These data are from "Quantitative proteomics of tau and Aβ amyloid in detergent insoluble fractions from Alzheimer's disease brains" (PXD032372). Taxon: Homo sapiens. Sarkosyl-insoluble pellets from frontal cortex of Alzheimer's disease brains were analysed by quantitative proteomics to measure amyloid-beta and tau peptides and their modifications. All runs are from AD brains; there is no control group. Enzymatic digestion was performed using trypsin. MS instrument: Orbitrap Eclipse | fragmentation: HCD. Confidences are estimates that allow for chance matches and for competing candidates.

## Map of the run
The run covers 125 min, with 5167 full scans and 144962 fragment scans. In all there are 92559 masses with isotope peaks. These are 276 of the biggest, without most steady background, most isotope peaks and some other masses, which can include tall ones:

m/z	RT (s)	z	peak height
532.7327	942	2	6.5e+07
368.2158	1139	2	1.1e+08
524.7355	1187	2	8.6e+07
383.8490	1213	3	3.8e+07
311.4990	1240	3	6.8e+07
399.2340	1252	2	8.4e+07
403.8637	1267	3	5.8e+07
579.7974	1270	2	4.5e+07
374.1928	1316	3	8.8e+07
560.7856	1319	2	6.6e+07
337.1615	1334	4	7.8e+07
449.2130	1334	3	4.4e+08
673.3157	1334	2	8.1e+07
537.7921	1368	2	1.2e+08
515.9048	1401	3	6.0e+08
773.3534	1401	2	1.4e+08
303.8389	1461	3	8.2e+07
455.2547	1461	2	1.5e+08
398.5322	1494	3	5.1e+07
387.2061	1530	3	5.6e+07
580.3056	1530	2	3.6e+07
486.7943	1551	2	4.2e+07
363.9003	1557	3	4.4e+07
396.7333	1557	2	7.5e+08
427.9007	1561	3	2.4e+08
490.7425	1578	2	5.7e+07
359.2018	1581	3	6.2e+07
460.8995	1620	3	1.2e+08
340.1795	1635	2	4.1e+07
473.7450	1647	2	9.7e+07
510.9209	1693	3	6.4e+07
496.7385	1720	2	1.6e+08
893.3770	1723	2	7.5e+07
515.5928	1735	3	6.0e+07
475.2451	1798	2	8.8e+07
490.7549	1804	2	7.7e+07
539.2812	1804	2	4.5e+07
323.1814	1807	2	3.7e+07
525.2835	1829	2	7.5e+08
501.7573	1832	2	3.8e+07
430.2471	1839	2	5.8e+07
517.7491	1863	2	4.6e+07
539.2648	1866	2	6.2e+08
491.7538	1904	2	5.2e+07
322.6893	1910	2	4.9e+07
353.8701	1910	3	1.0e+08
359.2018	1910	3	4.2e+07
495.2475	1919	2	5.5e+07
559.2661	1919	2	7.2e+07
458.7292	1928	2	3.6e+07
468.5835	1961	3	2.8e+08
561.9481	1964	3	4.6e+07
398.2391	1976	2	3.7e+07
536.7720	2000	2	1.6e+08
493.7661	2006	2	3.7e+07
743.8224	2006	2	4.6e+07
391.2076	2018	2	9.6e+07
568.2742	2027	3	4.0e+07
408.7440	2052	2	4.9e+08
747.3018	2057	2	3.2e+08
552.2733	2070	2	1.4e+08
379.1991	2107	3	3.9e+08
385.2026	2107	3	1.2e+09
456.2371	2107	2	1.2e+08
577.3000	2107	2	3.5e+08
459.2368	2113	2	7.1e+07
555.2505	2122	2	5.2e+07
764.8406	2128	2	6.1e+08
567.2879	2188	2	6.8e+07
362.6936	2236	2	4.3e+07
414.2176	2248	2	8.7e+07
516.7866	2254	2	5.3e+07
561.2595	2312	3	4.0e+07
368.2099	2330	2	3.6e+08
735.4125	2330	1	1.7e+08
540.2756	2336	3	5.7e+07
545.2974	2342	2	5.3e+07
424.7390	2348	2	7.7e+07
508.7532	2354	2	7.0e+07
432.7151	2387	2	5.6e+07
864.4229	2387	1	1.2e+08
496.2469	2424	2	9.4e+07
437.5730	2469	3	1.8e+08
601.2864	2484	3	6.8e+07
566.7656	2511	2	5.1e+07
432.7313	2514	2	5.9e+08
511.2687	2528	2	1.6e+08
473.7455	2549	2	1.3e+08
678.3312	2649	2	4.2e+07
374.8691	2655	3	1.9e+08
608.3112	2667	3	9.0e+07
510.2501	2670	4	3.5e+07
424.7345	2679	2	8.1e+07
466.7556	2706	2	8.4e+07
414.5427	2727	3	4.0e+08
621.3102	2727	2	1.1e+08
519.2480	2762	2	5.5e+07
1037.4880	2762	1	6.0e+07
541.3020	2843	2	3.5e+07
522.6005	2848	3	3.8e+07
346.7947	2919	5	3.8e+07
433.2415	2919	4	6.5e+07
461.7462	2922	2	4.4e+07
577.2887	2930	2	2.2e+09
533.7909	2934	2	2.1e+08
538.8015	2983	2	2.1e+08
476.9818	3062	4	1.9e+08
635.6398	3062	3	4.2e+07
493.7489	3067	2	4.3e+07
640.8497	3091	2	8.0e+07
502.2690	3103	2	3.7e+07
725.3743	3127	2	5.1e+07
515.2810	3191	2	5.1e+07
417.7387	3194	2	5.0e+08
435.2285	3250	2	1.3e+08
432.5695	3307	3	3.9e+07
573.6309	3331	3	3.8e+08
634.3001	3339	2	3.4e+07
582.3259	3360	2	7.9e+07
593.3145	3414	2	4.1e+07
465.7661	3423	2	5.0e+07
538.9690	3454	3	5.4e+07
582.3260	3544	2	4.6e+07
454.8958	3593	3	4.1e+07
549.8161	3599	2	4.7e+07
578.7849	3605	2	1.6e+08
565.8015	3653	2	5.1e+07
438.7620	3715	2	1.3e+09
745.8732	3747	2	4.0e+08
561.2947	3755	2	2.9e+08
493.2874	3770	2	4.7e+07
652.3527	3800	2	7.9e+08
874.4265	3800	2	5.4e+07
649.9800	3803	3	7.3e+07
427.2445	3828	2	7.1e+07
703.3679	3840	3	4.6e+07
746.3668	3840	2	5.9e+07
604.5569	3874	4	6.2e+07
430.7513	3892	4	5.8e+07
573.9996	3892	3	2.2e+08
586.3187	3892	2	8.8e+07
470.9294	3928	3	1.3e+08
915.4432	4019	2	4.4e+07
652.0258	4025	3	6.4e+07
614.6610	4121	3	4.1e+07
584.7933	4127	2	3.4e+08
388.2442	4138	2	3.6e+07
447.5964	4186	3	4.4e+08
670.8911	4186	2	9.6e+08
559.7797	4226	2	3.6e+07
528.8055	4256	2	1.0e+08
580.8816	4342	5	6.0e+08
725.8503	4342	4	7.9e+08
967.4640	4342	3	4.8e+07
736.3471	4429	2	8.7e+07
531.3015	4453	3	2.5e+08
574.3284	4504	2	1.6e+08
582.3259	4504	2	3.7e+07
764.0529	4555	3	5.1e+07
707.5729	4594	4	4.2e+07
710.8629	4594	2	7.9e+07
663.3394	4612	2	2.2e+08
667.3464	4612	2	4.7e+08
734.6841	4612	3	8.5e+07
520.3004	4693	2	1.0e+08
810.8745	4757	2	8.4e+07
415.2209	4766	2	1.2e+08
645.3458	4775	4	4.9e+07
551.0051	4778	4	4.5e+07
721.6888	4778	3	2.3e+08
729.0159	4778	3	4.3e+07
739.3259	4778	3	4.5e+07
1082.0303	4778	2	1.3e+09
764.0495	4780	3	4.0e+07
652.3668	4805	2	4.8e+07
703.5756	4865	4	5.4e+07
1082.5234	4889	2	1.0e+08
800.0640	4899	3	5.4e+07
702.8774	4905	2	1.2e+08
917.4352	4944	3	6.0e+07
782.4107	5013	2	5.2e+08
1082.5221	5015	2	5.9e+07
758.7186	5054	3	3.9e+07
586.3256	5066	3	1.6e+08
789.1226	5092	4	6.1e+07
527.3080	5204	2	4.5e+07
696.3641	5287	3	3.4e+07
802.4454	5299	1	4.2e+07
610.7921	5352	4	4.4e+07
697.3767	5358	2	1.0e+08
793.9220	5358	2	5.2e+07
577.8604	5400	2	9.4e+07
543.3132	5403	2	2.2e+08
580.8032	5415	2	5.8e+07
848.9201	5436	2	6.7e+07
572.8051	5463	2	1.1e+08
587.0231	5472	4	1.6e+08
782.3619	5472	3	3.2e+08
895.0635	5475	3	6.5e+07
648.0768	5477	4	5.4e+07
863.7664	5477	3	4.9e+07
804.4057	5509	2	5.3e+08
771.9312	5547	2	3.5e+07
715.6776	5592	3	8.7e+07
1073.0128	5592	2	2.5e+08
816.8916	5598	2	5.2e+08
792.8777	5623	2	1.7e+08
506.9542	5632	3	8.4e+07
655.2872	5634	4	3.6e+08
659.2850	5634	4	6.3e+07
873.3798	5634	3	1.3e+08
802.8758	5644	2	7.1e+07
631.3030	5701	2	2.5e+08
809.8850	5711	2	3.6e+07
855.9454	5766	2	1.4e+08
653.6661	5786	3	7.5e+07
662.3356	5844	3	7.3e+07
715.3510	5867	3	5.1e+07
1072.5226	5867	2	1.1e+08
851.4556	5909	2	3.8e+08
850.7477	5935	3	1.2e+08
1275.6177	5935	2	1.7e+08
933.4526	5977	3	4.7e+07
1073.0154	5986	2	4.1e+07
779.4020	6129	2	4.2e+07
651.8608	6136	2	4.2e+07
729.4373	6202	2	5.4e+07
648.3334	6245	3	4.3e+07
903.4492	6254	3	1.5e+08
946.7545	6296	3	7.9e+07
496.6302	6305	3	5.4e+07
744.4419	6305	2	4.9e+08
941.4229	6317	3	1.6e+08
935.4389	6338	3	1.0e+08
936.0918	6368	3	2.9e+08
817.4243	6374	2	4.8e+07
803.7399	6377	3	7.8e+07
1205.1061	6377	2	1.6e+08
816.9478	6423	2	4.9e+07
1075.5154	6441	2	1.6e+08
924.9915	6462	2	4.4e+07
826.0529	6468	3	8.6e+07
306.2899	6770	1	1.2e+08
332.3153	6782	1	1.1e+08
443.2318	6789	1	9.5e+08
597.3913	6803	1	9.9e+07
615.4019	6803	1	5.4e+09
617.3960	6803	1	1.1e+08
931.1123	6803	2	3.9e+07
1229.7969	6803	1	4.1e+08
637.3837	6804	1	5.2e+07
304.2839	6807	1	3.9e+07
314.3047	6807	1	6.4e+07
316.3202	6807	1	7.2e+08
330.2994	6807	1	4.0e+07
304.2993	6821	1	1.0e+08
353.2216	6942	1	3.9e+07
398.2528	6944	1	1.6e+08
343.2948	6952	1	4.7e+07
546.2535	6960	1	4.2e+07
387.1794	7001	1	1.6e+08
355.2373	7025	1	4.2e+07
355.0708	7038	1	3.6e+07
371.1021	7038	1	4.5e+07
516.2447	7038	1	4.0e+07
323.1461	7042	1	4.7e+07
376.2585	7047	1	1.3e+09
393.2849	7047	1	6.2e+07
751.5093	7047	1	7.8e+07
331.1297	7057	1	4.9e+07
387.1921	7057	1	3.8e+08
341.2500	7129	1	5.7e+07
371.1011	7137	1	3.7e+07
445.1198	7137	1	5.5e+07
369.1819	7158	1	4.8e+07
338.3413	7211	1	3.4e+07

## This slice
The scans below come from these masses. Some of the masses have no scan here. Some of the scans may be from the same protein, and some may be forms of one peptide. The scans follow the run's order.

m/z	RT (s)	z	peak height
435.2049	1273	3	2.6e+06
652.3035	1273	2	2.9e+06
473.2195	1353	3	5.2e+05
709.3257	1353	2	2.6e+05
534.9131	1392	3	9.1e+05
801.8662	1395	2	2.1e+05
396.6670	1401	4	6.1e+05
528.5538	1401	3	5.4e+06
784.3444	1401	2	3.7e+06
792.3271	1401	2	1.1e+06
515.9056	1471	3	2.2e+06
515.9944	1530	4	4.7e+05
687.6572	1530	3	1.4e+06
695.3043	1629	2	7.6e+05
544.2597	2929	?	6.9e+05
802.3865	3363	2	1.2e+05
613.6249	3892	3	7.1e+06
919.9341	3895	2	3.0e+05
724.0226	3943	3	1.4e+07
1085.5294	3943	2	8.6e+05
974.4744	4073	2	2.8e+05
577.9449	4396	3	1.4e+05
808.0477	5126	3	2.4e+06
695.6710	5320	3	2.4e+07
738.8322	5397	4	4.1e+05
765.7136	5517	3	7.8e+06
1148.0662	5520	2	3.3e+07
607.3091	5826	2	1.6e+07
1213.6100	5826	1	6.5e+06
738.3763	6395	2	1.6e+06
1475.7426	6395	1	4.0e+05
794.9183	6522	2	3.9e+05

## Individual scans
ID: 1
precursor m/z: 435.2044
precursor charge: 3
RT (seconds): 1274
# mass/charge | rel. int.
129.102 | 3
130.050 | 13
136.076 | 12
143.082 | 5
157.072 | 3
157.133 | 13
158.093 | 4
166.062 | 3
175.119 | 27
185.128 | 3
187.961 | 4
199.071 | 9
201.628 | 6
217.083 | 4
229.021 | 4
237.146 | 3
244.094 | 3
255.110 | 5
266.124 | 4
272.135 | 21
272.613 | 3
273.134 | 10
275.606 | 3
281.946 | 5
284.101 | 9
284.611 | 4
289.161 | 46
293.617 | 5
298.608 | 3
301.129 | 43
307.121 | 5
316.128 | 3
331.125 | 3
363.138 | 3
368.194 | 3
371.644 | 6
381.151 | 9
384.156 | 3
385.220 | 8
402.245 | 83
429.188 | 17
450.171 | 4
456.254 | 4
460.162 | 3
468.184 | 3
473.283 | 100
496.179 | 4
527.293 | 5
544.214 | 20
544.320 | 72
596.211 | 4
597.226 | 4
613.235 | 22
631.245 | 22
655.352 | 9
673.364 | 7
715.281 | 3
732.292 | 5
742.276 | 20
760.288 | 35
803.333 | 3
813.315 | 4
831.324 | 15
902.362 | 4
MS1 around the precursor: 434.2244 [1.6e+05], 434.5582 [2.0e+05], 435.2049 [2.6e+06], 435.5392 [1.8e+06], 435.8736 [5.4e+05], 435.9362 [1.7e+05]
Interpretation: YHQDSEAAINR - confident, 98%
Source protein: Ferritin heavy chain (FTH1, P02794)
Peak annotations:
* 175.119 = y1
* 289.161 = y2
* 402.245 = y3
* 201.628 = y3(2+)
* 473.283 = y4
* 237.146 = y4(2+)
* 544.320 = y5
* 673.364 = y6
* 301.129 = b2
* 429.188 = b3
* 544.214 = b4
* 272.613 = b4(2+)
* 631.245 = b5
* 316.128 = b5(2+)
* 760.288 = b6
* 831.324 = b7
* 902.362 = b8
* 158.093 = y1-17
* 272.135 = y2-17
* 385.220 = y3-17
* 456.254 = y4-17
* 527.293 = y5-17
* 655.352 = y6-18
* 613.235 = b5-18
* 307.121 = b5-18(2+)
* 742.276 = b6-18
* 371.644 = b6-18(2+)
* 813.315 = b7-18
* 273.134 = a2
* 732.292 = a6
* 803.333 = a7
* 143.082 = AA internal
* 157.133 = AI-28 internal
* 185.128 = AI internal
* 199.071 = SE-18 internal
* 217.083 = SE internal
* 244.094 = QD internal
* 266.124 = HQ internal
* 331.125 = QDS internal
* 381.151 = HQD internal
* 468.184 = HQDS internal
* 136.076 = immonium Y

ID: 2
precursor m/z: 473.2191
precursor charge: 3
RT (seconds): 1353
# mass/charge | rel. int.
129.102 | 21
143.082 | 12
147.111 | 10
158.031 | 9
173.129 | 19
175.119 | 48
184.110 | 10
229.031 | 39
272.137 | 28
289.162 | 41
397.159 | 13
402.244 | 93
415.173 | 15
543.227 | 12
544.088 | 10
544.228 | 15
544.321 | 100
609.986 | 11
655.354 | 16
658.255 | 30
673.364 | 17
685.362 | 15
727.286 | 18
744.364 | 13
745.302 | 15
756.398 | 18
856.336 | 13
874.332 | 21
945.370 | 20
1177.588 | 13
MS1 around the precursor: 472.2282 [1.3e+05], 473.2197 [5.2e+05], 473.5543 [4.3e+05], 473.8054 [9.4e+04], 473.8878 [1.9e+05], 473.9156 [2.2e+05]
Relative to scan 1, the neutral mass is about 114.04 Da heavier. Recurring here: that scan's y1, y2, y3, y5 and y6. Shifted by that mass: that scan's b2 to 415.173 (b3 here), b3 to 543.227 (b4 here), b4 to 658.255 (b5 here), b6 to 874.332 (b7 here), b7 to 945.370 (b8 here).
Interpretation: NYHQDSEAAINR - confident, 99%
Source protein: Ferritin heavy chain (FTH1, P02794)
Peak annotations:
* 175.119 = y1
* 289.162 = y2
* 402.244 = y3
* 544.321 = y5
* 673.364 = y6
* 415.173 = b3
* 543.227 = b4
* 658.255 = b5
* 874.332 = b7
* 945.370 = b8
* 272.137 = y2-17
* 655.354 = y6-18
* 397.159 = b3-18
* 727.286 = b6-18
* 143.082 = AA internal

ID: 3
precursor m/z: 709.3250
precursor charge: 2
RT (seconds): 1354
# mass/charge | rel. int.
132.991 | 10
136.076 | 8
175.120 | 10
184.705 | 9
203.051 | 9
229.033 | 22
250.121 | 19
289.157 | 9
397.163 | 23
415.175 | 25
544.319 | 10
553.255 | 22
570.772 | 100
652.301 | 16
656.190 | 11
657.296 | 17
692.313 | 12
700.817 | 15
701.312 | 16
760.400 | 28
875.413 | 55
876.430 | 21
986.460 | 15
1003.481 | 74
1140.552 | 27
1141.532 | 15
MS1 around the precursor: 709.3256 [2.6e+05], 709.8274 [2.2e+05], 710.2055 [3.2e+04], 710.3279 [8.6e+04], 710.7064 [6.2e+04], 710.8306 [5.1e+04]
The same neutral mass as scan 2, in a different charge state and at about the same time. The peaks in common include scan 2's b3, y1, y2 and y5.
Interpretation: NYHQDSEAAINR - confident, 99%
Source protein: Ferritin heavy chain (FTH1, P02794)
Peak annotations:
* 175.120 = y1
* 289.157 = y2
* 544.319 = y5
* 760.400 = y7
* 875.413 = y8
* 1003.481 = y9
* 1140.552 = y10
* 570.772 = y10(2+)
* 652.301 = y11(2+)
* 415.175 = b3
* 986.460 = y9-17
* 397.163 = b3-18
* 250.121 = a2
* 700.817 = precursor-17(2+)
* 136.076 = immonium Y

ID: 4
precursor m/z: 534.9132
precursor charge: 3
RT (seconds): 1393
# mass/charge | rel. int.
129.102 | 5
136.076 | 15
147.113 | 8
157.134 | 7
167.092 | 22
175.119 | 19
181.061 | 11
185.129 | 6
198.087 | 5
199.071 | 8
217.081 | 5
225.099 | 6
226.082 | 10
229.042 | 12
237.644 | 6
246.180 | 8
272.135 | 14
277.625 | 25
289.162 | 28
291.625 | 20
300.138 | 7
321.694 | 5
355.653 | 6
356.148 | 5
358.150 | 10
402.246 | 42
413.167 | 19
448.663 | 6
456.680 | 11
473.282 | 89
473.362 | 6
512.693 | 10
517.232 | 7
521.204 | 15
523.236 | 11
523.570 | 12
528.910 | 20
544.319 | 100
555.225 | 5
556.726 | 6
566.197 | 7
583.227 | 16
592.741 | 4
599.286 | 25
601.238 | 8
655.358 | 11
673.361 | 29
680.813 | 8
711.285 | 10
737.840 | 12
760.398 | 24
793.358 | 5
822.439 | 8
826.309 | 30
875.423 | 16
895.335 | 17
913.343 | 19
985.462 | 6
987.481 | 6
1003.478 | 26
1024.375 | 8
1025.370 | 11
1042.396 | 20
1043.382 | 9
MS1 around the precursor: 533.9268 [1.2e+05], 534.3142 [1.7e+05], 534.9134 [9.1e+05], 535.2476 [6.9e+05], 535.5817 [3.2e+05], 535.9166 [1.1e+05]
Relative to scan 2, this peptide measures about 185.08 Da heavier. Recurring here: that scan's y1, y2, y3, y5 and y6.
Interpretation: QNYH[Carbamidomethyl]QDSEAAINR - probable, 90%
Source protein: Ferritin heavy chain (FTH1, P02794)
Peak annotations:
* 175.119 = y1
* 289.162 = y2
* 402.246 = y3
* 473.282 = y4
* 544.319 = y5
* 673.361 = y6
* 760.398 = y7
* 875.423 = y8
* 1003.478 = y9
* 599.286 = y10(2+)
* 680.813 = y11(2+)
* 737.840 = y12(2+)
* 601.238 = b10(2+)
* 272.135 = y2-17
* 655.358 = y6-18
* 985.462 = y9-18
* 225.099 = b2-18
* 226.082 = b2-17
* 583.227 = b4-17
* 291.625 = b4-18(2+)
* 711.285 = b5-17
* 355.653 = b5-18(2+)
* 356.148 = b5-17(2+)
* 826.309 = b6-17
* 413.167 = b6-18(2+)
* 913.343 = b7-17
* 456.680 = b7-18(2+)
* 1042.396 = b8-17
* 521.204 = b8-18(2+)
* 556.726 = b9-18(2+)
* 592.741 = b10-17(2+)
* 528.910 = precursor-18(3+)
* 157.134 = AI-28 internal
* 185.129 = AI internal
* 199.071 = SE-18 internal
* 217.081 = SE internal
* 358.150 = YH[Carbamidomethyl] internal
* 136.076 = immonium Y

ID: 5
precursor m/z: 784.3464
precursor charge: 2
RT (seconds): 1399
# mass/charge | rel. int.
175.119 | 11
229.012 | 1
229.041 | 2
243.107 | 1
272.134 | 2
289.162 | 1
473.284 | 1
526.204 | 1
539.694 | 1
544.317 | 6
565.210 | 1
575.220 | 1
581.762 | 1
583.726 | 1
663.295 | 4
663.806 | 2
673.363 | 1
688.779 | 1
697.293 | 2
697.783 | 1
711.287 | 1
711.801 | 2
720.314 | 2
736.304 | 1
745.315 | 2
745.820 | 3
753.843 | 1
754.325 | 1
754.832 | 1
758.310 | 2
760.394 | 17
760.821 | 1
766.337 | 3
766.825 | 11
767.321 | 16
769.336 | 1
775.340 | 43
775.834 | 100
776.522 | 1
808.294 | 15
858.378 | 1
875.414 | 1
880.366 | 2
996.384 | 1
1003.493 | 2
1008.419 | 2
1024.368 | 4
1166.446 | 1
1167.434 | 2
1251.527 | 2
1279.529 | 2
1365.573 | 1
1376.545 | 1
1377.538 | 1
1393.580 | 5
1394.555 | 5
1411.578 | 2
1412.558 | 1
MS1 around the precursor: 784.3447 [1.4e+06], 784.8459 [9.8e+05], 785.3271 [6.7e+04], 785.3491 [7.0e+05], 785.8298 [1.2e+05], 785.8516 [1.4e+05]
Interpretation: no reliable match

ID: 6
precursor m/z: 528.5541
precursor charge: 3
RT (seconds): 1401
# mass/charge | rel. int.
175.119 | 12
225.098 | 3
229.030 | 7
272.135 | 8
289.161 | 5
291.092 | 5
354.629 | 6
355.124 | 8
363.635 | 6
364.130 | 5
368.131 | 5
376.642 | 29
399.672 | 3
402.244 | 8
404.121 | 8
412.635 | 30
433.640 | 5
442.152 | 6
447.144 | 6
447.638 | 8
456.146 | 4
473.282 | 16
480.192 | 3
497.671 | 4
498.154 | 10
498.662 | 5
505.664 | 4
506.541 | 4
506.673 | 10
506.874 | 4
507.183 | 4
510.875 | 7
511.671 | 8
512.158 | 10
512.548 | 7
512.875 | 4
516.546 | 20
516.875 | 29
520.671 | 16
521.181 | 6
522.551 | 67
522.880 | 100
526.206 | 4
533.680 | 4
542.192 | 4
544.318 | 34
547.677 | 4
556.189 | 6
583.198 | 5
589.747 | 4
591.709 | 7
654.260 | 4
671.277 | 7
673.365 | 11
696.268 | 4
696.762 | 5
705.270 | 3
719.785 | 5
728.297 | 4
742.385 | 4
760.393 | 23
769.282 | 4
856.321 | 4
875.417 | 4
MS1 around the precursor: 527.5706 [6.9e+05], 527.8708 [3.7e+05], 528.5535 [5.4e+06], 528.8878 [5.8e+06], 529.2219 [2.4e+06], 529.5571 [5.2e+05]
Interpretation: no peptide assigned

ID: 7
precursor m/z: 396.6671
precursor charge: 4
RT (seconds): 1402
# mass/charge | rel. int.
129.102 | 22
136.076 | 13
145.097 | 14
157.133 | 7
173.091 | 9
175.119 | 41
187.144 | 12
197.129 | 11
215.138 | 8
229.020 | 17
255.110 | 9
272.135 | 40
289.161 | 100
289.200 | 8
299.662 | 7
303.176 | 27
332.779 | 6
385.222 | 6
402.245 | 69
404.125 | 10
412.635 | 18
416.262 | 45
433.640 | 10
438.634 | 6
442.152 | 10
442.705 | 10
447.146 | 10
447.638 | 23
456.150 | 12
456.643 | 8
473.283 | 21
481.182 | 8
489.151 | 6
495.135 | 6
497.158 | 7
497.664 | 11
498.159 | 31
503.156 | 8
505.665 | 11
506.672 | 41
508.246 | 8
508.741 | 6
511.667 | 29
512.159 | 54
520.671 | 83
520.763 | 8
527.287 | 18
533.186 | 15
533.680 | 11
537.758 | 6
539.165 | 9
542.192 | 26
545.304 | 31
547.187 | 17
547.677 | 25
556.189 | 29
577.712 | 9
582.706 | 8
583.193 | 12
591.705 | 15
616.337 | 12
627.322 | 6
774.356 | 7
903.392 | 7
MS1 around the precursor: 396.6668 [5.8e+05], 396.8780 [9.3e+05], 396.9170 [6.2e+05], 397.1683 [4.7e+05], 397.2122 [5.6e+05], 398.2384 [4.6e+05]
Against scan 4, this peptide measures about 19.08 Da lighter. The peaks in common include scan 4's y1, y2, y3 and y4. Shifted by that mass, divided by the ion's charge: scan 4's b10(2+) to 591.705.
Interpretation: QNYHQDSEAAINR + a calcium ion in place of two protons (+37.947 Da) (site open) - probable, 90%
Source protein: Ferritin heavy chain (FTH1, P02794)
Peak annotations:
* 175.119 = y1
* 289.161 = y2
* 402.245 = y3
* 473.283 = y4
* 412.635 = b6(2+)
* 456.150 = b7(2+)
* 520.671 = b8(2+)
* 556.189 = b9(2+)
* 591.705 = b10(2+)
* 272.135 = y2-17
* 385.222 = y3-17
* 527.287 = y5-17
* 404.125 = b6-17(2+)
* 447.146 = b7-18(2+)
* 447.638 = b7-17(2+)
* 511.667 = b8-18(2+)
* 512.159 = b8-17(2+)
* 547.187 = b9-18(2+)
* 547.677 = b9-17(2+)
* 582.706 = b10-18(2+)
* 583.193 = b10-17(2+)
* 136.076 = immonium Y

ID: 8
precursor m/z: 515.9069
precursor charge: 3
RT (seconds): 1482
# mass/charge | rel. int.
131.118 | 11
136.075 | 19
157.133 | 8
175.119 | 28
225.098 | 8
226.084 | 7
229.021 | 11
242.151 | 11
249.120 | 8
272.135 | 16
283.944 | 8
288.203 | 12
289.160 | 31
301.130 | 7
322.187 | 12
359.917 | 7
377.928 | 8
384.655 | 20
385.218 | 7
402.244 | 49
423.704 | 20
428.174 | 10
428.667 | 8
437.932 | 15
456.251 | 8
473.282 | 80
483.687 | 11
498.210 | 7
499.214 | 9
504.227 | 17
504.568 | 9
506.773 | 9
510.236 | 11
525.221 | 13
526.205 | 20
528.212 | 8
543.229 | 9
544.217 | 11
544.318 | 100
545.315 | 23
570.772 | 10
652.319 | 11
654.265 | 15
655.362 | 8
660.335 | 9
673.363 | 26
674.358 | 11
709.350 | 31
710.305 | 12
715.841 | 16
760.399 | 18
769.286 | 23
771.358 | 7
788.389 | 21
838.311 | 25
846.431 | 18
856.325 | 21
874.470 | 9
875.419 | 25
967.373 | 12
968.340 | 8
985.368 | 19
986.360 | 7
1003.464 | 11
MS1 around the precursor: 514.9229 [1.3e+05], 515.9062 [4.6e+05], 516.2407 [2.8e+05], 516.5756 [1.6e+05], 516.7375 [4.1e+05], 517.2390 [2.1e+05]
Against scan 4, this peptide measures about 57.02 Da lighter. Shared peaks include scan 4's y1, y2, y3, y4, y5, y6, y7 and y8. Shifted by that mass, divided by the ion's charge: scan 4's y10(2+) to 570.772.
Interpretation: QNYHQDSEAAINR - confident, 99%
Source protein: Ferritin heavy chain (FTH1, P02794)
Peak annotations:
* 175.119 = y1
* 289.160 = y2
* 402.244 = y3
* 473.282 = y4
* 544.318 = y5
* 673.363 = y6
* 760.399 = y7
* 875.419 = y8
* 570.772 = y10(2+)
* 543.229 = b4
* 272.135 = y2-17
* 385.218 = y3-17
* 456.251 = y4-17
* 225.098 = b2-18
* 226.084 = b2-17
* 525.221 = b4-18
* 526.205 = b4-17
* 654.265 = b5-17
* 769.286 = b6-17
* 384.655 = b6-18(2+)
* 856.325 = b7-17
* 428.174 = b7-18(2+)
* 428.667 = b7-17(2+)
* 985.368 = b8-17
* 528.212 = b9-18(2+)
* 301.130 = YH internal
* 544.217 = YHQD internal
* 136.075 = immonium Y

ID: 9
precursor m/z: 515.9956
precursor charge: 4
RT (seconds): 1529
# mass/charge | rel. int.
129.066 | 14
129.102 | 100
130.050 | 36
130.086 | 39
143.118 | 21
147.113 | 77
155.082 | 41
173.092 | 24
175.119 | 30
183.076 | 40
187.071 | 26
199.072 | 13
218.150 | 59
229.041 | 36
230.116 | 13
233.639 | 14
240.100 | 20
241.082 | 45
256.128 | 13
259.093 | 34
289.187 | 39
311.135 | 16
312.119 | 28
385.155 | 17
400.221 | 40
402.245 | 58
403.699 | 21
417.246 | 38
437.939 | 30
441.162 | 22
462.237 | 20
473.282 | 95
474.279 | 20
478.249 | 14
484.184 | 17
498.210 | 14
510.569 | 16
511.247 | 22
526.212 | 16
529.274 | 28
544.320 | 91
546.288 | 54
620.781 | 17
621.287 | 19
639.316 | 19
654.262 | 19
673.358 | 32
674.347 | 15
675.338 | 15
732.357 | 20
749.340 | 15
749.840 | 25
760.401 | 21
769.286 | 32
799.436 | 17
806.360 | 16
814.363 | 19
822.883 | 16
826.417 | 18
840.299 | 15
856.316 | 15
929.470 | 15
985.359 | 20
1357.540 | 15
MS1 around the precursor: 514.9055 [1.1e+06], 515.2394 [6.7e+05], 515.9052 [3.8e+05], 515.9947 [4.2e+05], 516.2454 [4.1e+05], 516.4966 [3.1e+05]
Interpretation: EAEEEEKKVEGAGEEQAAK - probable, 90%
Source protein: Neurofilament light polypeptide (NEFL, P07196)
Peak annotations:
* 147.113 = y1
* 218.150 = y2
* 289.187 = y3
* 417.246 = y4
* 546.288 = y5
* 675.338 = y6
* 732.357 = y7
* 129.102 = y1-18
* 130.086 = y1-17
* 400.221 = y4-17
* 183.076 = b2-18
* 312.119 = b3-18
* 441.162 = b4-18
* 621.287 = b11-17(2+)
* 749.340 = b14-18(2+)
* 173.092 = a2
* 749.840 = b14-18(2+) M+1
Probable second peptide in the scan: QNYHQDSEAAINR (3+), giving y1 175.119, y3 402.245, y4 473.282, y5 544.320, y6 673.358

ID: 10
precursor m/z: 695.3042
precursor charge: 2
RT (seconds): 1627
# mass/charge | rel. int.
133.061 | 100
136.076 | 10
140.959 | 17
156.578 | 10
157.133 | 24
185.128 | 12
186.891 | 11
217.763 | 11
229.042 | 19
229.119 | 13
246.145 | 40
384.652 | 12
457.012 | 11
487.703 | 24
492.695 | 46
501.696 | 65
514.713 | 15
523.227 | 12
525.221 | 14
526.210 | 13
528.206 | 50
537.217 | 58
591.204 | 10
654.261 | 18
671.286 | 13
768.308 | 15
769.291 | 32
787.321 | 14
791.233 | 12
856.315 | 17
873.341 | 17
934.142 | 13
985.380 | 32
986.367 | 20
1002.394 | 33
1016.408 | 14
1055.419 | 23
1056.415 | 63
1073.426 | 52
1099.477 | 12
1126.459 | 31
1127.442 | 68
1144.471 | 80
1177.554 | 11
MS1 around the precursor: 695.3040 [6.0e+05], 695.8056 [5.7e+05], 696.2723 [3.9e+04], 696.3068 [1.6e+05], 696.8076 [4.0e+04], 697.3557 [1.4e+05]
Interpretation: QNYHQDSEAAIN - confident, 99%
Source protein: Ferritin heavy chain (FTH1, P02794)
Peak annotations:
* 133.061 = y1
* 246.145 = y2
* 671.286 = b5
* 873.341 = b7
* 1002.394 = b8
* 501.696 = b8(2+)
* 1073.426 = b9
* 537.217 = b9(2+)
* 1144.471 = b10
* 229.119 = y2-17
* 525.221 = b4-18
* 526.210 = b4-17
* 654.261 = b5-17
* 768.308 = b6-18
* 769.291 = b6-17
* 384.652 = b6-18(2+)
* 856.315 = b7-17
* 985.380 = b8-17
* 492.695 = b8-18(2+)
* 1055.419 = b9-18
* 1056.415 = b9-17
* 528.206 = b9-18(2+)
* 1126.459 = b10-18
* 1127.442 = b10-17
* 157.133 = AI-28 internal
* 185.128 = AI internal
* 136.076 = immonium Y

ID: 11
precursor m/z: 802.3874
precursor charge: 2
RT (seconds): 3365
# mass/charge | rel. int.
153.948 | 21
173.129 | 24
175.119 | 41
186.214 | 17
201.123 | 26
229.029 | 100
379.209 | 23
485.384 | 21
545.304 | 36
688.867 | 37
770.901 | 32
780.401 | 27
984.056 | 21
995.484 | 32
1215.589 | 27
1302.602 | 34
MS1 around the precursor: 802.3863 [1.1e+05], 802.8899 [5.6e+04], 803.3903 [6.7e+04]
Interpretation: SITSGYSQSSQVFGR - confident, 99%
Source protein: Neurofilament light polypeptide (NEFL, P07196)
Peak annotations:
* 175.119 = y1
* 379.209 = y3
* 780.401 = y7
* 995.484 = y9
* 1302.602 = y12
* 201.123 = b2
* 173.129 = a2

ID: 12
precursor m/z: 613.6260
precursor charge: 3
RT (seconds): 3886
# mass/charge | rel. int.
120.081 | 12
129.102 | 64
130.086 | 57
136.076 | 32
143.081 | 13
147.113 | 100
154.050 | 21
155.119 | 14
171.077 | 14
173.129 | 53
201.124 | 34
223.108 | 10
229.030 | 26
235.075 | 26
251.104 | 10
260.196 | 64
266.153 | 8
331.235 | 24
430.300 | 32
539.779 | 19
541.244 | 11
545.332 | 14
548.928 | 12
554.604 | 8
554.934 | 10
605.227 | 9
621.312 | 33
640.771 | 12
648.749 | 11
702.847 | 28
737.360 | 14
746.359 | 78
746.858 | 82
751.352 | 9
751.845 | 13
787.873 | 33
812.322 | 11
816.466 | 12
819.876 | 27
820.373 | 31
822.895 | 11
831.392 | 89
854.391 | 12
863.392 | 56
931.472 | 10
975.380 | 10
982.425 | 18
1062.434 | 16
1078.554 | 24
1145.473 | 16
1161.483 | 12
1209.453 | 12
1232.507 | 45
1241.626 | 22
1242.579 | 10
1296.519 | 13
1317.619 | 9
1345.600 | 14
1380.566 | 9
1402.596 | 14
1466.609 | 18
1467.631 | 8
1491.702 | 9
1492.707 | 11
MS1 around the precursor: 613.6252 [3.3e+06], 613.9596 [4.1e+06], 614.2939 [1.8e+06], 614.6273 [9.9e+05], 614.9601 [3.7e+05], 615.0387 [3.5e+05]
Interpretation: LSM[Oxidation]SYYFDRDDVALK - confident, 99%
Source protein: Ferritin heavy chain (FTH1, P02794)
Peak annotations:
* 147.113 = y1
* 260.196 = y2
* 331.235 = y3
* 430.300 = y4
* 545.332 = y5
* 816.466 = y7
* 931.472 = y8
* 1078.554 = y9
* 539.779 = y9(2+)
* 1241.626 = y10
* 621.312 = y10(2+)
* 702.847 = y11(2+)
* 1491.702 = y12
* 746.359 = y12(2+)
* 819.876 = y13(2+)
* 863.392 = y14(2+)
* 201.124 = b2
* 129.102 = y1-18
* 130.086 = y1-17
* 737.360 = y12-18(2+)
* 787.873 = y13-64(2+)
* 831.392 = y14-64(2+)
* 854.391 = y14-18(2+)
* 1161.483 = b9-18
* 173.129 = a2
* 223.108 = SY-28 internal
* 235.075 = SM[Oxidation] internal
* 251.104 = SY internal
* 120.081 = immonium F
* 136.076 = immonium Y
* 746.858 = y12(2+) M+1
* 820.373 = y13(2+) M+1
* 1492.707 = y12 M+1

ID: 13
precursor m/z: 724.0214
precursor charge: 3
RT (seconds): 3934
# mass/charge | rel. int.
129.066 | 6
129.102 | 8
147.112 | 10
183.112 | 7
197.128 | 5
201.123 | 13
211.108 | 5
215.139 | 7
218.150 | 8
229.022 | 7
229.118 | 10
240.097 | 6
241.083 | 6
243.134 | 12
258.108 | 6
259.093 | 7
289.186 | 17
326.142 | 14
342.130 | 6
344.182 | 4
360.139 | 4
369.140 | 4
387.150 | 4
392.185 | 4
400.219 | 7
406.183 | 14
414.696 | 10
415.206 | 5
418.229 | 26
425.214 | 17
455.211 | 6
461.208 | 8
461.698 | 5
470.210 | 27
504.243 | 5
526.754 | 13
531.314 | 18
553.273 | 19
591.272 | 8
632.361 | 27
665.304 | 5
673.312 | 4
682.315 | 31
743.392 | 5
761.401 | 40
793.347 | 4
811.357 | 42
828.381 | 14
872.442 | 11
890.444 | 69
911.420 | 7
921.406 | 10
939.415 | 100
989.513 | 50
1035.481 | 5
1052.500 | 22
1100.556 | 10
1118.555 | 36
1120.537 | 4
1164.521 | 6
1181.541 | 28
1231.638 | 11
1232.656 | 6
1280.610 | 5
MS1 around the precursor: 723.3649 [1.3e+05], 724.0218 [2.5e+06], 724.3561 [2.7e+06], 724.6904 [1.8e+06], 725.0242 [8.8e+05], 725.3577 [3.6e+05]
Interpretation: TSHVQEEQIEVEETIEAAK - confident, 99%
Source protein: Neurofilament light polypeptide (NEFL, P07196)
Peak annotations:
* 147.112 = y1
* 218.150 = y2
* 289.186 = y3
* 418.229 = y4
* 531.314 = y5
* 632.361 = y6
* 761.401 = y7
* 890.444 = y8
* 989.513 = y9
* 1118.555 = y10
* 1231.638 = y11
* 326.142 = b3
* 425.214 = b4
* 553.273 = b5
* 682.315 = b6
* 811.357 = b7
* 406.183 = b7(2+)
* 939.415 = b8
* 470.210 = b8(2+)
* 1052.500 = b9
* 526.754 = b9(2+)
* 1181.541 = b10
* 591.272 = b10(2+)
* 1280.610 = b11
* 129.102 = y1-18
* 201.123 = y2-17
* 400.219 = y4-18
* 743.392 = y7-18
* 872.442 = y8-18
* 793.347 = b7-18
* 921.406 = b8-18
* 461.208 = b8-18(2+)
* 461.698 = b8-17(2+)
* 1035.481 = b9-17
* 1164.521 = b10-17
* 911.420 = a8
* 197.128 = TI-18 internal
* 211.108 = EV-18 internal
* 215.139 = TI internal
* 229.118 = EV internal
* 240.097 = QE-18 internal
* 241.083 = EE-18 internal
* 243.134 = IE internal
* 258.108 = QE internal
* 259.093 = EE internal
* 342.130 = EET-18 internal
* 344.182 = ETI internal
* 360.139 = EET internal
* 369.140 = QEE-18 internal
* 387.150 = QEE internal

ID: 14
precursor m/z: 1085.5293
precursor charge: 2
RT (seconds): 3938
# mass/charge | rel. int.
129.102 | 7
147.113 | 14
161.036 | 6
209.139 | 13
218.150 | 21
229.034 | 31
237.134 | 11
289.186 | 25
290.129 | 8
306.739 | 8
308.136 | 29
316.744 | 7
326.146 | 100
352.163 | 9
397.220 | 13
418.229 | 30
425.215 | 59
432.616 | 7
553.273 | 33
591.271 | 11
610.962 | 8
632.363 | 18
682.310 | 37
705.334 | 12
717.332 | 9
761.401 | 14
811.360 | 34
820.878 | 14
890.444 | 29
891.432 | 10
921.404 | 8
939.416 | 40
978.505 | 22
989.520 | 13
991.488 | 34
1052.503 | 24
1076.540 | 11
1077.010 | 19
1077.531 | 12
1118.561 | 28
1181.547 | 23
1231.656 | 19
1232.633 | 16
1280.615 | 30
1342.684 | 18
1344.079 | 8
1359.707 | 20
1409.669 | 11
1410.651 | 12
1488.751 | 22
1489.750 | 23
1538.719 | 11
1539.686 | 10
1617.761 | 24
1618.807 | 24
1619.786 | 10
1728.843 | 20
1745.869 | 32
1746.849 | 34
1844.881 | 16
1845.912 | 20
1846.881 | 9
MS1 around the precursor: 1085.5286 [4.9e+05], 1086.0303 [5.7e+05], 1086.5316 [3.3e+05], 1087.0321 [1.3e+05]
The same neutral mass as scan 13, in a different charge state and at about the same time. Shared peaks include scan 13's y3, y4, y6, y7, y8, y9, y10 and y11.
Interpretation: TSHVQEEQIEVEETIEAAK - confident, 99%
Source protein: Neurofilament light polypeptide (NEFL, P07196)
Peak annotations:
* 147.113 = y1
* 218.150 = y2
* 289.186 = y3
* 418.229 = y4
* 632.363 = y6
* 761.401 = y7
* 890.444 = y8
* 989.520 = y9
* 1118.561 = y10
* 1231.656 = y11
* 1359.707 = y12
* 1488.751 = y13
* 1617.761 = y14
* 1745.869 = y15
* 1844.881 = y16
* 991.488 = y17(2+)
* 326.146 = b3
* 425.215 = b4
* 553.273 = b5
* 682.310 = b6
* 811.360 = b7
* 939.416 = b8
* 1052.503 = b9
* 1181.547 = b10
* 591.271 = b10(2+)
* 1280.615 = b11
* 1409.669 = b12
* 705.334 = b12(2+)
* 1538.719 = b13
* 129.102 = y1-18
* 1342.684 = y12-17
* 1728.843 = y15-17
* 308.136 = b3-18
* 921.404 = b8-18
* 397.220 = a4
* 1076.540 = precursor-18(2+)
* 1077.010 = precursor-17(2+)
* 209.139 = HV-28 internal
* 237.134 = HV internal
* 1489.750 = y13 M+1

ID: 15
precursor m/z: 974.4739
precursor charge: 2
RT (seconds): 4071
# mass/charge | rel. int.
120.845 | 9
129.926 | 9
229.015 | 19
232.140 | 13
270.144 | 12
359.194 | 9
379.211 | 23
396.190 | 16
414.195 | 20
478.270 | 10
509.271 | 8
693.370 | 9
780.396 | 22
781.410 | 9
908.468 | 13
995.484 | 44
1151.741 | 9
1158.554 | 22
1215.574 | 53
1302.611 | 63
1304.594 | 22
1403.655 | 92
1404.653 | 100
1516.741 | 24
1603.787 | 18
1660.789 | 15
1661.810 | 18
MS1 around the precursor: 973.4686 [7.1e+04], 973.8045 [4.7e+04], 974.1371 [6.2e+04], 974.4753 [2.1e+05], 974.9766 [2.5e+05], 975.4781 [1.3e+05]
Against scan 11, this peptide measures about 344.17 Da heavier. Shared peaks include scan 11's y3, y7, y9 and y12.
Interpretation: TSVGSITSGYSQSSQVFGR - confident, 99%
Source protein: Neurofilament light polypeptide (NEFL, P07196)
Peak annotations:
* 232.140 = y2
* 379.211 = y3
* 478.270 = y4
* 693.370 = y6
* 780.396 = y7
* 908.468 = y8
* 995.484 = y9
* 1158.554 = y10
* 1215.574 = y11
* 1302.611 = y12
* 1403.655 = y13
* 1516.741 = y14
* 1603.787 = y15
* 1660.789 = y16
* 270.144 = b3-18
* 414.195 = b5-18
* 359.194 = GSIT internal
* 1404.653 = y13 M+1

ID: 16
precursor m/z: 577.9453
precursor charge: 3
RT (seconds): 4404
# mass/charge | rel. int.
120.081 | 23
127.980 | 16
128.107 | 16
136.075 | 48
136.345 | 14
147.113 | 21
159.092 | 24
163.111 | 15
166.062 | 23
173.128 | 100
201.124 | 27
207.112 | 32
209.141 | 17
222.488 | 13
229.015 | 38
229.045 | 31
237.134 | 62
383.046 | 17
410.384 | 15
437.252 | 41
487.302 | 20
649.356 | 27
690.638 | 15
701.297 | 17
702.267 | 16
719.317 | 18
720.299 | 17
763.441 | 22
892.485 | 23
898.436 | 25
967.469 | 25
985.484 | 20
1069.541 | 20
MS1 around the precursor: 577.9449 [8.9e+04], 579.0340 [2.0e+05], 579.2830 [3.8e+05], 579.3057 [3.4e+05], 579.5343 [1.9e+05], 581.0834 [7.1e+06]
Interpretation: unknown

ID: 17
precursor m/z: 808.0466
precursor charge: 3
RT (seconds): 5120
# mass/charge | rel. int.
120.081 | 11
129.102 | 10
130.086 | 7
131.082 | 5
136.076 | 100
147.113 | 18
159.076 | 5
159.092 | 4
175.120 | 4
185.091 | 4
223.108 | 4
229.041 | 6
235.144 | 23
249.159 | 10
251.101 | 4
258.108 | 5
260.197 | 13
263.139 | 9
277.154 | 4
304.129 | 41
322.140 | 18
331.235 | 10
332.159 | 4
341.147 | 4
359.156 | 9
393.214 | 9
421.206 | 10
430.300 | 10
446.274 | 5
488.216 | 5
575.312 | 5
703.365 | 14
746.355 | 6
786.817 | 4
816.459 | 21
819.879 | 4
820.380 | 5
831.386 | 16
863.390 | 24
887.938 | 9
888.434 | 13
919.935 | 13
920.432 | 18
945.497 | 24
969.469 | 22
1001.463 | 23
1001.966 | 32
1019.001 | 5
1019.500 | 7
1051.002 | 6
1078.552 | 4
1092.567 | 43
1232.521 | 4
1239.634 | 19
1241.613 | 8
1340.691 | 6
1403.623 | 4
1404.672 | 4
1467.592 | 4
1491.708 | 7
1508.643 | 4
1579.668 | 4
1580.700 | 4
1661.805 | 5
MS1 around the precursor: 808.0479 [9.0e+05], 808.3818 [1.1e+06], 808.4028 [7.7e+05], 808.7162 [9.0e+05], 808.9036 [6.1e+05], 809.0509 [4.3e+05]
Against scan 12, this peptide measures about 583.26 Da heavier. Recurring here: scan 12's y4, y7, y9, y10, y12, y12(2+), y13(2+) and y14(2+).
Interpretation: ASYVYLSM[Oxidation]SYYFDRDDVALK - confident, 99%
Source protein: Ferritin heavy chain (FTH1, P02794)
Peak annotations:
* 147.113 = y1
* 260.197 = y2
* 331.235 = y3
* 430.300 = y4
* 816.459 = y7
* 1078.552 = y9
* 1241.613 = y10
* 1404.672 = y11
* 1491.708 = y12
* 746.355 = y12(2+)
* 819.879 = y13(2+)
* 863.390 = y14(2+)
* 919.935 = y15(2+)
* 1001.463 = y16(2+)
* 1051.002 = y17(2+)
* 159.076 = b2
* 322.140 = b3
* 421.206 = b4
* 129.102 = y1-18
* 130.086 = y1-17
* 887.938 = y15-64(2+)
* 969.469 = y16-64(2+)
* 1019.001 = y17-64(2+)
* 304.129 = b3-18
* 131.082 = a2
* 393.214 = a4
* 223.108 = SY-28 internal
* 235.144 = YV-28 internal
* 249.159 = YL-28 internal
* 251.101 = SY internal
* 263.139 = YV internal
* 277.154 = YL internal
* 120.081 = immonium F
* 136.076 = immonium Y
* 820.380 = y13(2+) M+1
* 888.434 = y15-64(2+) M+1
* 920.432 = y15(2+) M+1
* 1001.966 = y16(2+) M+1
* 1019.500 = y17-64(2+) M+1

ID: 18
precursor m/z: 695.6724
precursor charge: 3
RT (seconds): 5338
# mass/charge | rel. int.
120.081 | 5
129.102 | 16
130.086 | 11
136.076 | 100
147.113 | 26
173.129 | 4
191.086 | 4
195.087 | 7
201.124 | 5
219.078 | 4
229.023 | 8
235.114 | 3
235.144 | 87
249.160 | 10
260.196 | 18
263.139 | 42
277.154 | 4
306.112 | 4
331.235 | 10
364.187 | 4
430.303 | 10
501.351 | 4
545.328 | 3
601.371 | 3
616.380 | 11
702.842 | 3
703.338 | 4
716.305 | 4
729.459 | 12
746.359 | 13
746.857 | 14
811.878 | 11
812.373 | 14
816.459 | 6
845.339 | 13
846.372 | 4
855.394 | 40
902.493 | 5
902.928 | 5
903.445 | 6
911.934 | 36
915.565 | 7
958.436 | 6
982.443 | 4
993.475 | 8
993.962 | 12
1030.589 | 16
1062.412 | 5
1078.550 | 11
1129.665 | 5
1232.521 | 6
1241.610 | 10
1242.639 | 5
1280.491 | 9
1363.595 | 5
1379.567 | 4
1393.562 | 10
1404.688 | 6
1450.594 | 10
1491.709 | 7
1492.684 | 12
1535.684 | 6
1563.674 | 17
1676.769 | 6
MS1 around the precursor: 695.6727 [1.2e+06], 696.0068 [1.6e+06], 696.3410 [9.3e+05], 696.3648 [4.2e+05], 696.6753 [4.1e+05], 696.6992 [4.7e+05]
Relative to scan 12, the neutral mass is about 246.14 Da heavier. Shared peaks include scan 12's y4, y5, y7, y9, y10, y11(2+), y12 and y12(2+).
Interpretation: VYLSMSYYFDRDDVALK - confident, 99%
Source protein: Ferritin heavy chain (FTH1, P02794)
Peak annotations:
* 147.113 = y1
* 260.196 = y2
* 331.235 = y3
* 430.303 = y4
* 545.328 = y5
* 816.459 = y7
* 1078.550 = y9
* 1241.610 = y10
* 1404.688 = y11
* 702.842 = y11(2+)
* 1491.709 = y12
* 746.359 = y12(2+)
* 811.878 = y13(2+)
* 855.394 = y14(2+)
* 911.934 = y15(2+)
* 993.475 = y16(2+)
* 263.139 = b2
* 129.102 = y1-18
* 130.086 = y1-17
* 902.928 = y15-18(2+)
* 235.144 = a2
* 173.129 = LS-28 internal
* 191.086 = SM-28 internal
* 201.124 = LS internal
* 219.078 = SM internal
* 249.160 = YL-28 internal
* 277.154 = YL internal
* 306.112 = SMS internal
* 364.187 = YLS internal
* 120.081 = immonium F
* 136.076 = immonium Y
* 703.338 = y11(2+) M+1
* 746.857 = y12(2+) M+1
* 812.373 = y13(2+) M+1

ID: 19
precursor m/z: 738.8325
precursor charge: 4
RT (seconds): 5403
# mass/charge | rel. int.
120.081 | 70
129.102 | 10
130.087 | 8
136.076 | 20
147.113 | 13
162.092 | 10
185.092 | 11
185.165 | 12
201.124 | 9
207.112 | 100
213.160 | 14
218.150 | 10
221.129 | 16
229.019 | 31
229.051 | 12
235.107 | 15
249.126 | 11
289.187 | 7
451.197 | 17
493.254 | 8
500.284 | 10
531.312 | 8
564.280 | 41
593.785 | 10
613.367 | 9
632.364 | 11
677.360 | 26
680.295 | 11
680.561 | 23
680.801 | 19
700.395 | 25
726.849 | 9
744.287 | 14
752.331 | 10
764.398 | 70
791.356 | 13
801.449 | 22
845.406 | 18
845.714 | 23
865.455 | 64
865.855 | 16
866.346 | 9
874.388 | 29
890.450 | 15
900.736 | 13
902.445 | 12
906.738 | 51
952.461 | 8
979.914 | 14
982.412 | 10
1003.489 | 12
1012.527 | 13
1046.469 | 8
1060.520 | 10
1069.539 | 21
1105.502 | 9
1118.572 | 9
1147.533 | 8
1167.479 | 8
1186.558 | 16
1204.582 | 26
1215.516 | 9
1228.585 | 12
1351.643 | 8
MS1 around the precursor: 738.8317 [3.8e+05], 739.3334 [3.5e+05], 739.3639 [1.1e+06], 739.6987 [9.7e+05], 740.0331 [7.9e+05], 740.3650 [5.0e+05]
Interpretation: SFPSYYTSHVQEEQIEVEETIEAAK, carrying a calcium ion in place of two protons (+37.947 Da) at an undetermined site - possible, 40%
Source protein: Neurofilament light polypeptide (NEFL, P07196), if the peptide is right
Peak annotations:
* 147.113 = y1
* 218.150 = y2
* 289.187 = y3
* 531.312 = y5
* 632.364 = y6
* 890.450 = y8
* 1118.572 = y10
* 874.388 = y22(3+)
* 906.738 = y23(3+)
* 235.107 = b2
* 982.412 = b16(2+)
* 129.102 = y1-18
* 130.087 = y1-17
* 201.124 = y2-17
* 207.112 = a2
* 120.081 = immonium F
* 136.076 = immonium Y

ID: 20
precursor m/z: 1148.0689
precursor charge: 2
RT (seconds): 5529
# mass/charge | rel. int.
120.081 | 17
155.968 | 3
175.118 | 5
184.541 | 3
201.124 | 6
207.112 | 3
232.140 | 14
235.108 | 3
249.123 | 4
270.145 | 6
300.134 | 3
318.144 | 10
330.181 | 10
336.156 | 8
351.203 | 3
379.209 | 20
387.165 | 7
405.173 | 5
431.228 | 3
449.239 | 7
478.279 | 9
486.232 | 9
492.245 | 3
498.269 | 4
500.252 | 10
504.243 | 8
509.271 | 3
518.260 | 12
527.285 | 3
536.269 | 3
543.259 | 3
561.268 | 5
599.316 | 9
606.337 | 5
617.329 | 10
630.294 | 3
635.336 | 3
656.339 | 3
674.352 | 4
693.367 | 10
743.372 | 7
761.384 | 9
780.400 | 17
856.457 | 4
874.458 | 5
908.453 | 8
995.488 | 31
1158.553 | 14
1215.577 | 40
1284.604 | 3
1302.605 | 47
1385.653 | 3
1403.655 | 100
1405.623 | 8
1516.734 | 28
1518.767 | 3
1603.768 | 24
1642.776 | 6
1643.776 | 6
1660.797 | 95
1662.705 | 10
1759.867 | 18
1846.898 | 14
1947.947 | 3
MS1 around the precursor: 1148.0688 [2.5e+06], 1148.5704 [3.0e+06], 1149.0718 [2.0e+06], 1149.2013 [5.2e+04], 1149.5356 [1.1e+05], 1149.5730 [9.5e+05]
Relative to scan 15, the neutral mass is about 347.19 Da heavier. The peaks in common include scan 15's y9, y10, y11, y12, y13, y14, y15 and y16.
Interpretation: LSFTSVGSITSGYSQSSQVFGR - confident, 99%
Source protein: Neurofilament light polypeptide (NEFL, P07196)
Peak annotations:
* 175.118 = y1
* 232.140 = y2
* 379.209 = y3
* 478.279 = y4
* 606.337 = y5
* 693.367 = y6
* 780.400 = y7
* 908.453 = y8
* 995.488 = y9
* 1158.553 = y10
* 1215.577 = y11
* 1302.605 = y12
* 1403.655 = y13
* 1516.734 = y14
* 1603.768 = y15
* 1660.797 = y16
* 1759.867 = y17
* 1846.898 = y18
* 1947.947 = y19
* 201.124 = b2
* 449.239 = b4
* 536.269 = b5
* 635.336 = b6
* 1284.604 = y12-18
* 1385.653 = y13-18
* 1642.776 = y16-18
* 1643.776 = y16-17
* 330.181 = b3-18
* 431.228 = b4-18
* 518.260 = b5-18
* 617.329 = b6-18
* 674.352 = b7-18
* 761.384 = b8-18
* 874.458 = b9-18
* 207.112 = SF-28 internal
* 235.108 = SF internal
* 249.123 = FT internal
* 318.144 = SFT-18 internal
* 336.156 = SFT internal
* 120.081 = immonium F

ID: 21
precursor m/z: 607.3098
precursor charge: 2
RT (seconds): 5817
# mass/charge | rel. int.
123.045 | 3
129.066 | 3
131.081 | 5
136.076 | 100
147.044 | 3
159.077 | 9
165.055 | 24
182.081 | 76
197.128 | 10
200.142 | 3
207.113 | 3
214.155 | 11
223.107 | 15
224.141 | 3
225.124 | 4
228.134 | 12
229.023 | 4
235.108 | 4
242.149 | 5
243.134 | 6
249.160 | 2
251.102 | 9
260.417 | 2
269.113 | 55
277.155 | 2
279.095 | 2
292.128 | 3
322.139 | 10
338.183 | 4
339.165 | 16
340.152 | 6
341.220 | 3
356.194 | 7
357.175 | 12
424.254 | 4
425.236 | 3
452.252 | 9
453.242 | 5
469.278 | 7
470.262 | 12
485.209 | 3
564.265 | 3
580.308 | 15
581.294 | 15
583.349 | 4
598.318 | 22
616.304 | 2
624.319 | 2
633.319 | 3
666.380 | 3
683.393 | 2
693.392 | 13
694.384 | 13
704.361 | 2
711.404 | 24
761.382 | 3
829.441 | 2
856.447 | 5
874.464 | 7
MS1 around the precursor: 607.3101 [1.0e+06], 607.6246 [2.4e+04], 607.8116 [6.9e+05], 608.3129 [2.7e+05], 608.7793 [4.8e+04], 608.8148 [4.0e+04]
Interpretation: QINLELYASY - confident, 99%
Source protein: Ferritin heavy chain (FTH1, P02794) (or a close relative)
Peak annotations:
* 182.081 = y1
* 269.113 = y2
* 340.152 = y3
* 616.304 = y5
* 242.149 = b2
* 356.194 = b3
* 469.278 = b4
* 598.318 = b5
* 711.404 = b6
* 874.464 = b7
* 251.102 = y2-18
* 322.139 = y3-18
* 485.209 = y4-18
* 224.141 = b2-18
* 225.124 = b2-17
* 338.183 = b3-18
* 339.165 = b3-17
* 452.252 = b4-17
* 580.308 = b5-18
* 581.294 = b5-17
* 693.392 = b6-18
* 694.384 = b6-17
* 856.447 = b7-18
* 214.155 = a2
* 131.081 = AS-28 internal
* 159.077 = AS internal
* 200.142 = IN-28 internal
* 207.113 = YA-28 internal
* 228.134 = IN internal
* 235.108 = YA internal
* 243.134 = LE internal
* 249.160 = LY-28 internal
* 277.155 = LY internal
* 341.220 = INL internal
* 357.175 = NLE internal
* 470.262 = INLE internal
* 136.076 = immonium Y

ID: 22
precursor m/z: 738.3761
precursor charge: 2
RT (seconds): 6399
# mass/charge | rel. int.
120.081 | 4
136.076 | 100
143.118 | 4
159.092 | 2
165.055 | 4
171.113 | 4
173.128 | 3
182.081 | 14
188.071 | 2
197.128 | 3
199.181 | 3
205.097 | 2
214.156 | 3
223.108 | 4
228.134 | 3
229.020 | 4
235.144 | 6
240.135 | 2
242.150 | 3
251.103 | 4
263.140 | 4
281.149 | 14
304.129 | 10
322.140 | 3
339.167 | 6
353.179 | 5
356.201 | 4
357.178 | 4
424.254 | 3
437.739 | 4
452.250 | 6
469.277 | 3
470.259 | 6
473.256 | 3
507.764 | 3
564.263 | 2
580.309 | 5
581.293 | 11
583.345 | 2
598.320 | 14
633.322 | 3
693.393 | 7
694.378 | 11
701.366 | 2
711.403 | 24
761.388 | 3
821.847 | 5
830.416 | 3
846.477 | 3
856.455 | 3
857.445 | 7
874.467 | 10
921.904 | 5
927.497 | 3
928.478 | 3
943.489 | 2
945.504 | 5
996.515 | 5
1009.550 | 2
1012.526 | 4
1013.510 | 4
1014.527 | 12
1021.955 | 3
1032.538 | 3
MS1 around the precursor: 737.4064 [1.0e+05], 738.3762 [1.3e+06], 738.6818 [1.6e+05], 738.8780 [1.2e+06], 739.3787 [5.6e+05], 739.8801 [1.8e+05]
Compared with scan 21, the neutral mass is about 262.13 Da heavier. The peaks in common include scan 21's b2, b4, b5, b6, b7 and y1.
Interpretation: QINLELYASYVY - confident, 99%
Source protein: Ferritin heavy chain (FTH1, P02794) (or a close relative)
Peak annotations:
* 182.081 = y1
* 281.149 = y2
* 242.150 = b2
* 469.277 = b4
* 598.320 = b5
* 711.403 = b6
* 874.467 = b7
* 945.504 = b8
* 1032.538 = b9
* 263.140 = y2-18
* 339.167 = b3-17
* 452.250 = b4-17
* 580.309 = b5-18
* 581.293 = b5-17
* 693.393 = b6-18
* 694.378 = b6-17
* 856.455 = b7-18
* 857.445 = b7-17
* 927.497 = b8-18
* 928.478 = b8-17
* 1014.527 = b9-18
* 214.156 = a2
* 846.477 = a7
* 223.108 = SY-28 internal
* 228.134 = IN internal
* 251.103 = SY internal
* 304.129 = YAS-18 internal
* 322.140 = YAS internal
* 357.178 = NLE internal
* 470.259 = INLE internal
* 136.076 = immonium Y

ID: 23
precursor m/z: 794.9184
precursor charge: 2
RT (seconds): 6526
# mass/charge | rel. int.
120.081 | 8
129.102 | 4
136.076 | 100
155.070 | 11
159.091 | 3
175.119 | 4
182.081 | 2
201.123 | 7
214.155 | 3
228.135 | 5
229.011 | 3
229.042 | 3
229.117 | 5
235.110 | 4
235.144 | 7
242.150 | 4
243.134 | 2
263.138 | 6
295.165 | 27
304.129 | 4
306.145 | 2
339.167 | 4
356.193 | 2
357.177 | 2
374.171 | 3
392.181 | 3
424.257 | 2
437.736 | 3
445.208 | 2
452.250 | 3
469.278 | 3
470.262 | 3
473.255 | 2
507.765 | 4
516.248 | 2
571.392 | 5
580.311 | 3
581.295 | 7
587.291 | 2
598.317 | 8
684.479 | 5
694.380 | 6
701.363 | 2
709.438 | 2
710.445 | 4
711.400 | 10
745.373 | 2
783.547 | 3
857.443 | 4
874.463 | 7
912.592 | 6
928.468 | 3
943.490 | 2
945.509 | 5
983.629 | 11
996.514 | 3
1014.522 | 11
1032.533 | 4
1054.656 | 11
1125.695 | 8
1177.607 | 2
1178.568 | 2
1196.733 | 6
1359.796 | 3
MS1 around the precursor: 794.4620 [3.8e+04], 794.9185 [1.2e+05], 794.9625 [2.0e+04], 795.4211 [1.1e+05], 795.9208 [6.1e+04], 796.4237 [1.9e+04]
Against scan 22, this peptide measures about 113.08 Da heavier. The peaks in common include scan 22's b2, b4, b5, b6, b7, b8 and b9. Shifted by that mass: that scan's y1 to 295.165 (y2 here).
Interpretation: QINLELYASYVYL - confident, 99%
Source protein: Ferritin heavy chain (FTH1, P02794) (or a close relative)
Peak annotations:
* 295.165 = y2
* 242.150 = b2
* 356.193 = b3
* 469.278 = b4
* 598.317 = b5
* 711.400 = b6
* 874.463 = b7
* 945.509 = b8
* 1032.533 = b9
* 339.167 = b3-17
* 452.250 = b4-17
* 580.311 = b5-18
* 581.295 = b5-17
* 694.380 = b6-17
* 857.443 = b7-17
* 928.468 = b8-17
* 1014.522 = b9-18
* 1178.568 = b10-17
* 214.155 = a2
* 228.135 = IN internal
* 235.110 = YA internal
* 235.144 = YV-28 internal
* 243.134 = LE internal
* 263.138 = YV internal
* 357.177 = NLE internal
* 470.262 = INLE internal
* 136.076 = immonium Y

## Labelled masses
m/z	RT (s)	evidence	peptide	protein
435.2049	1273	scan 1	YHQDSEAAINR	FTH1
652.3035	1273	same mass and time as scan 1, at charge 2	YHQDSEAAINR	FTH1
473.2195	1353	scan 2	NYHQDSEAAINR	FTH1
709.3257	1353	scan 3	NYHQDSEAAINR	FTH1
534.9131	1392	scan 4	QNYH[Carbamidomethyl]QDSEAAINR	FTH1
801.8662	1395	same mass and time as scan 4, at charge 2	QNYH[Carbamidomethyl]QDSEAAINR	FTH1
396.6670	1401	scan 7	QNYHQDSEAAINR plus a calcium ion in place of two protons (+37.947 Da), site not determined	FTH1
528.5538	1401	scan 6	no label	-
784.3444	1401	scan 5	no label	-
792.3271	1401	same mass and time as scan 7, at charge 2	QNYHQDSEAAINR and a calcium ion in place of two protons (+37.947 Da), position not fixed by the fragments	FTH1
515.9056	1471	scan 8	QNYHQDSEAAINR	FTH1
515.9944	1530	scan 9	EAEEEEKKVEGAGEEQAAK	NEFL
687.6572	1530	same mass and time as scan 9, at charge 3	EAEEEEKKVEGAGEEQAAK	NEFL
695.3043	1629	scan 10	QNYHQDSEAAIN	FTH1
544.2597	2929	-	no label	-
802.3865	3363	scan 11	SITSGYSQSSQVFGR	NEFL
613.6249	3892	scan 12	LSM[Oxidation]SYYFDRDDVALK	FTH1
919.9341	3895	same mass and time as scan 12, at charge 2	LSM[Oxidation]SYYFDRDDVALK	FTH1
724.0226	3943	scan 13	TSHVQEEQIEVEETIEAAK	NEFL
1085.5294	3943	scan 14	TSHVQEEQIEVEETIEAAK	NEFL
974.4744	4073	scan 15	TSVGSITSGYSQSSQVFGR	NEFL
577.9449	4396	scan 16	no label	-
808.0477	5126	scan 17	ASYVYLSM[Oxidation]SYYFDRDDVALK	FTH1
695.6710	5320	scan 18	VYLSMSYYFDRDDVALK	FTH1
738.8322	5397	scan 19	SFPSYYTSHVQEEQIEVEETIEAAK + a calcium ion in place of two protons (+37.947 Da) (site open) (only a guess)	NEFL, if the peptide is right
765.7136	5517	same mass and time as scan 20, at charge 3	LSFTSVGSITSGYSQSSQVFGR	NEFL
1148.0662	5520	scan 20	LSFTSVGSITSGYSQSSQVFGR	NEFL
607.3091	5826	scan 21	QINLELYASY	FTH1 (or a close relative)
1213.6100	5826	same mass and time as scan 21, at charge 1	QINLELYASY	FTH1 (or a close relative)
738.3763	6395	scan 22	QINLELYASYVY	FTH1 (or a close relative)
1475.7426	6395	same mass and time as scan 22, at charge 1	QINLELYASYVY	FTH1 (or a close relative)
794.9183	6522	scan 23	QINLELYASYVYL	FTH1 (or a close relative)

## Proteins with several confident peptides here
- Scans 1, 2, 3, 4, 7, 8, 10, 12, 17, 18, 21, 22 and 23: 10 peptides of Ferritin heavy chain (FTH1, P02794). These scans cover residues 11-50 of its 183 residues. 3 of the peptides could also come from a close relative.
- Scans 9, 11, 13, 14, 15 and 20: 5 peptides of Neurofilament light polypeptide (NEFL, P07196). These scans cover residues 400-421, 444-462 and 522-540 of its 543 residues. Scan 19 may belong here too.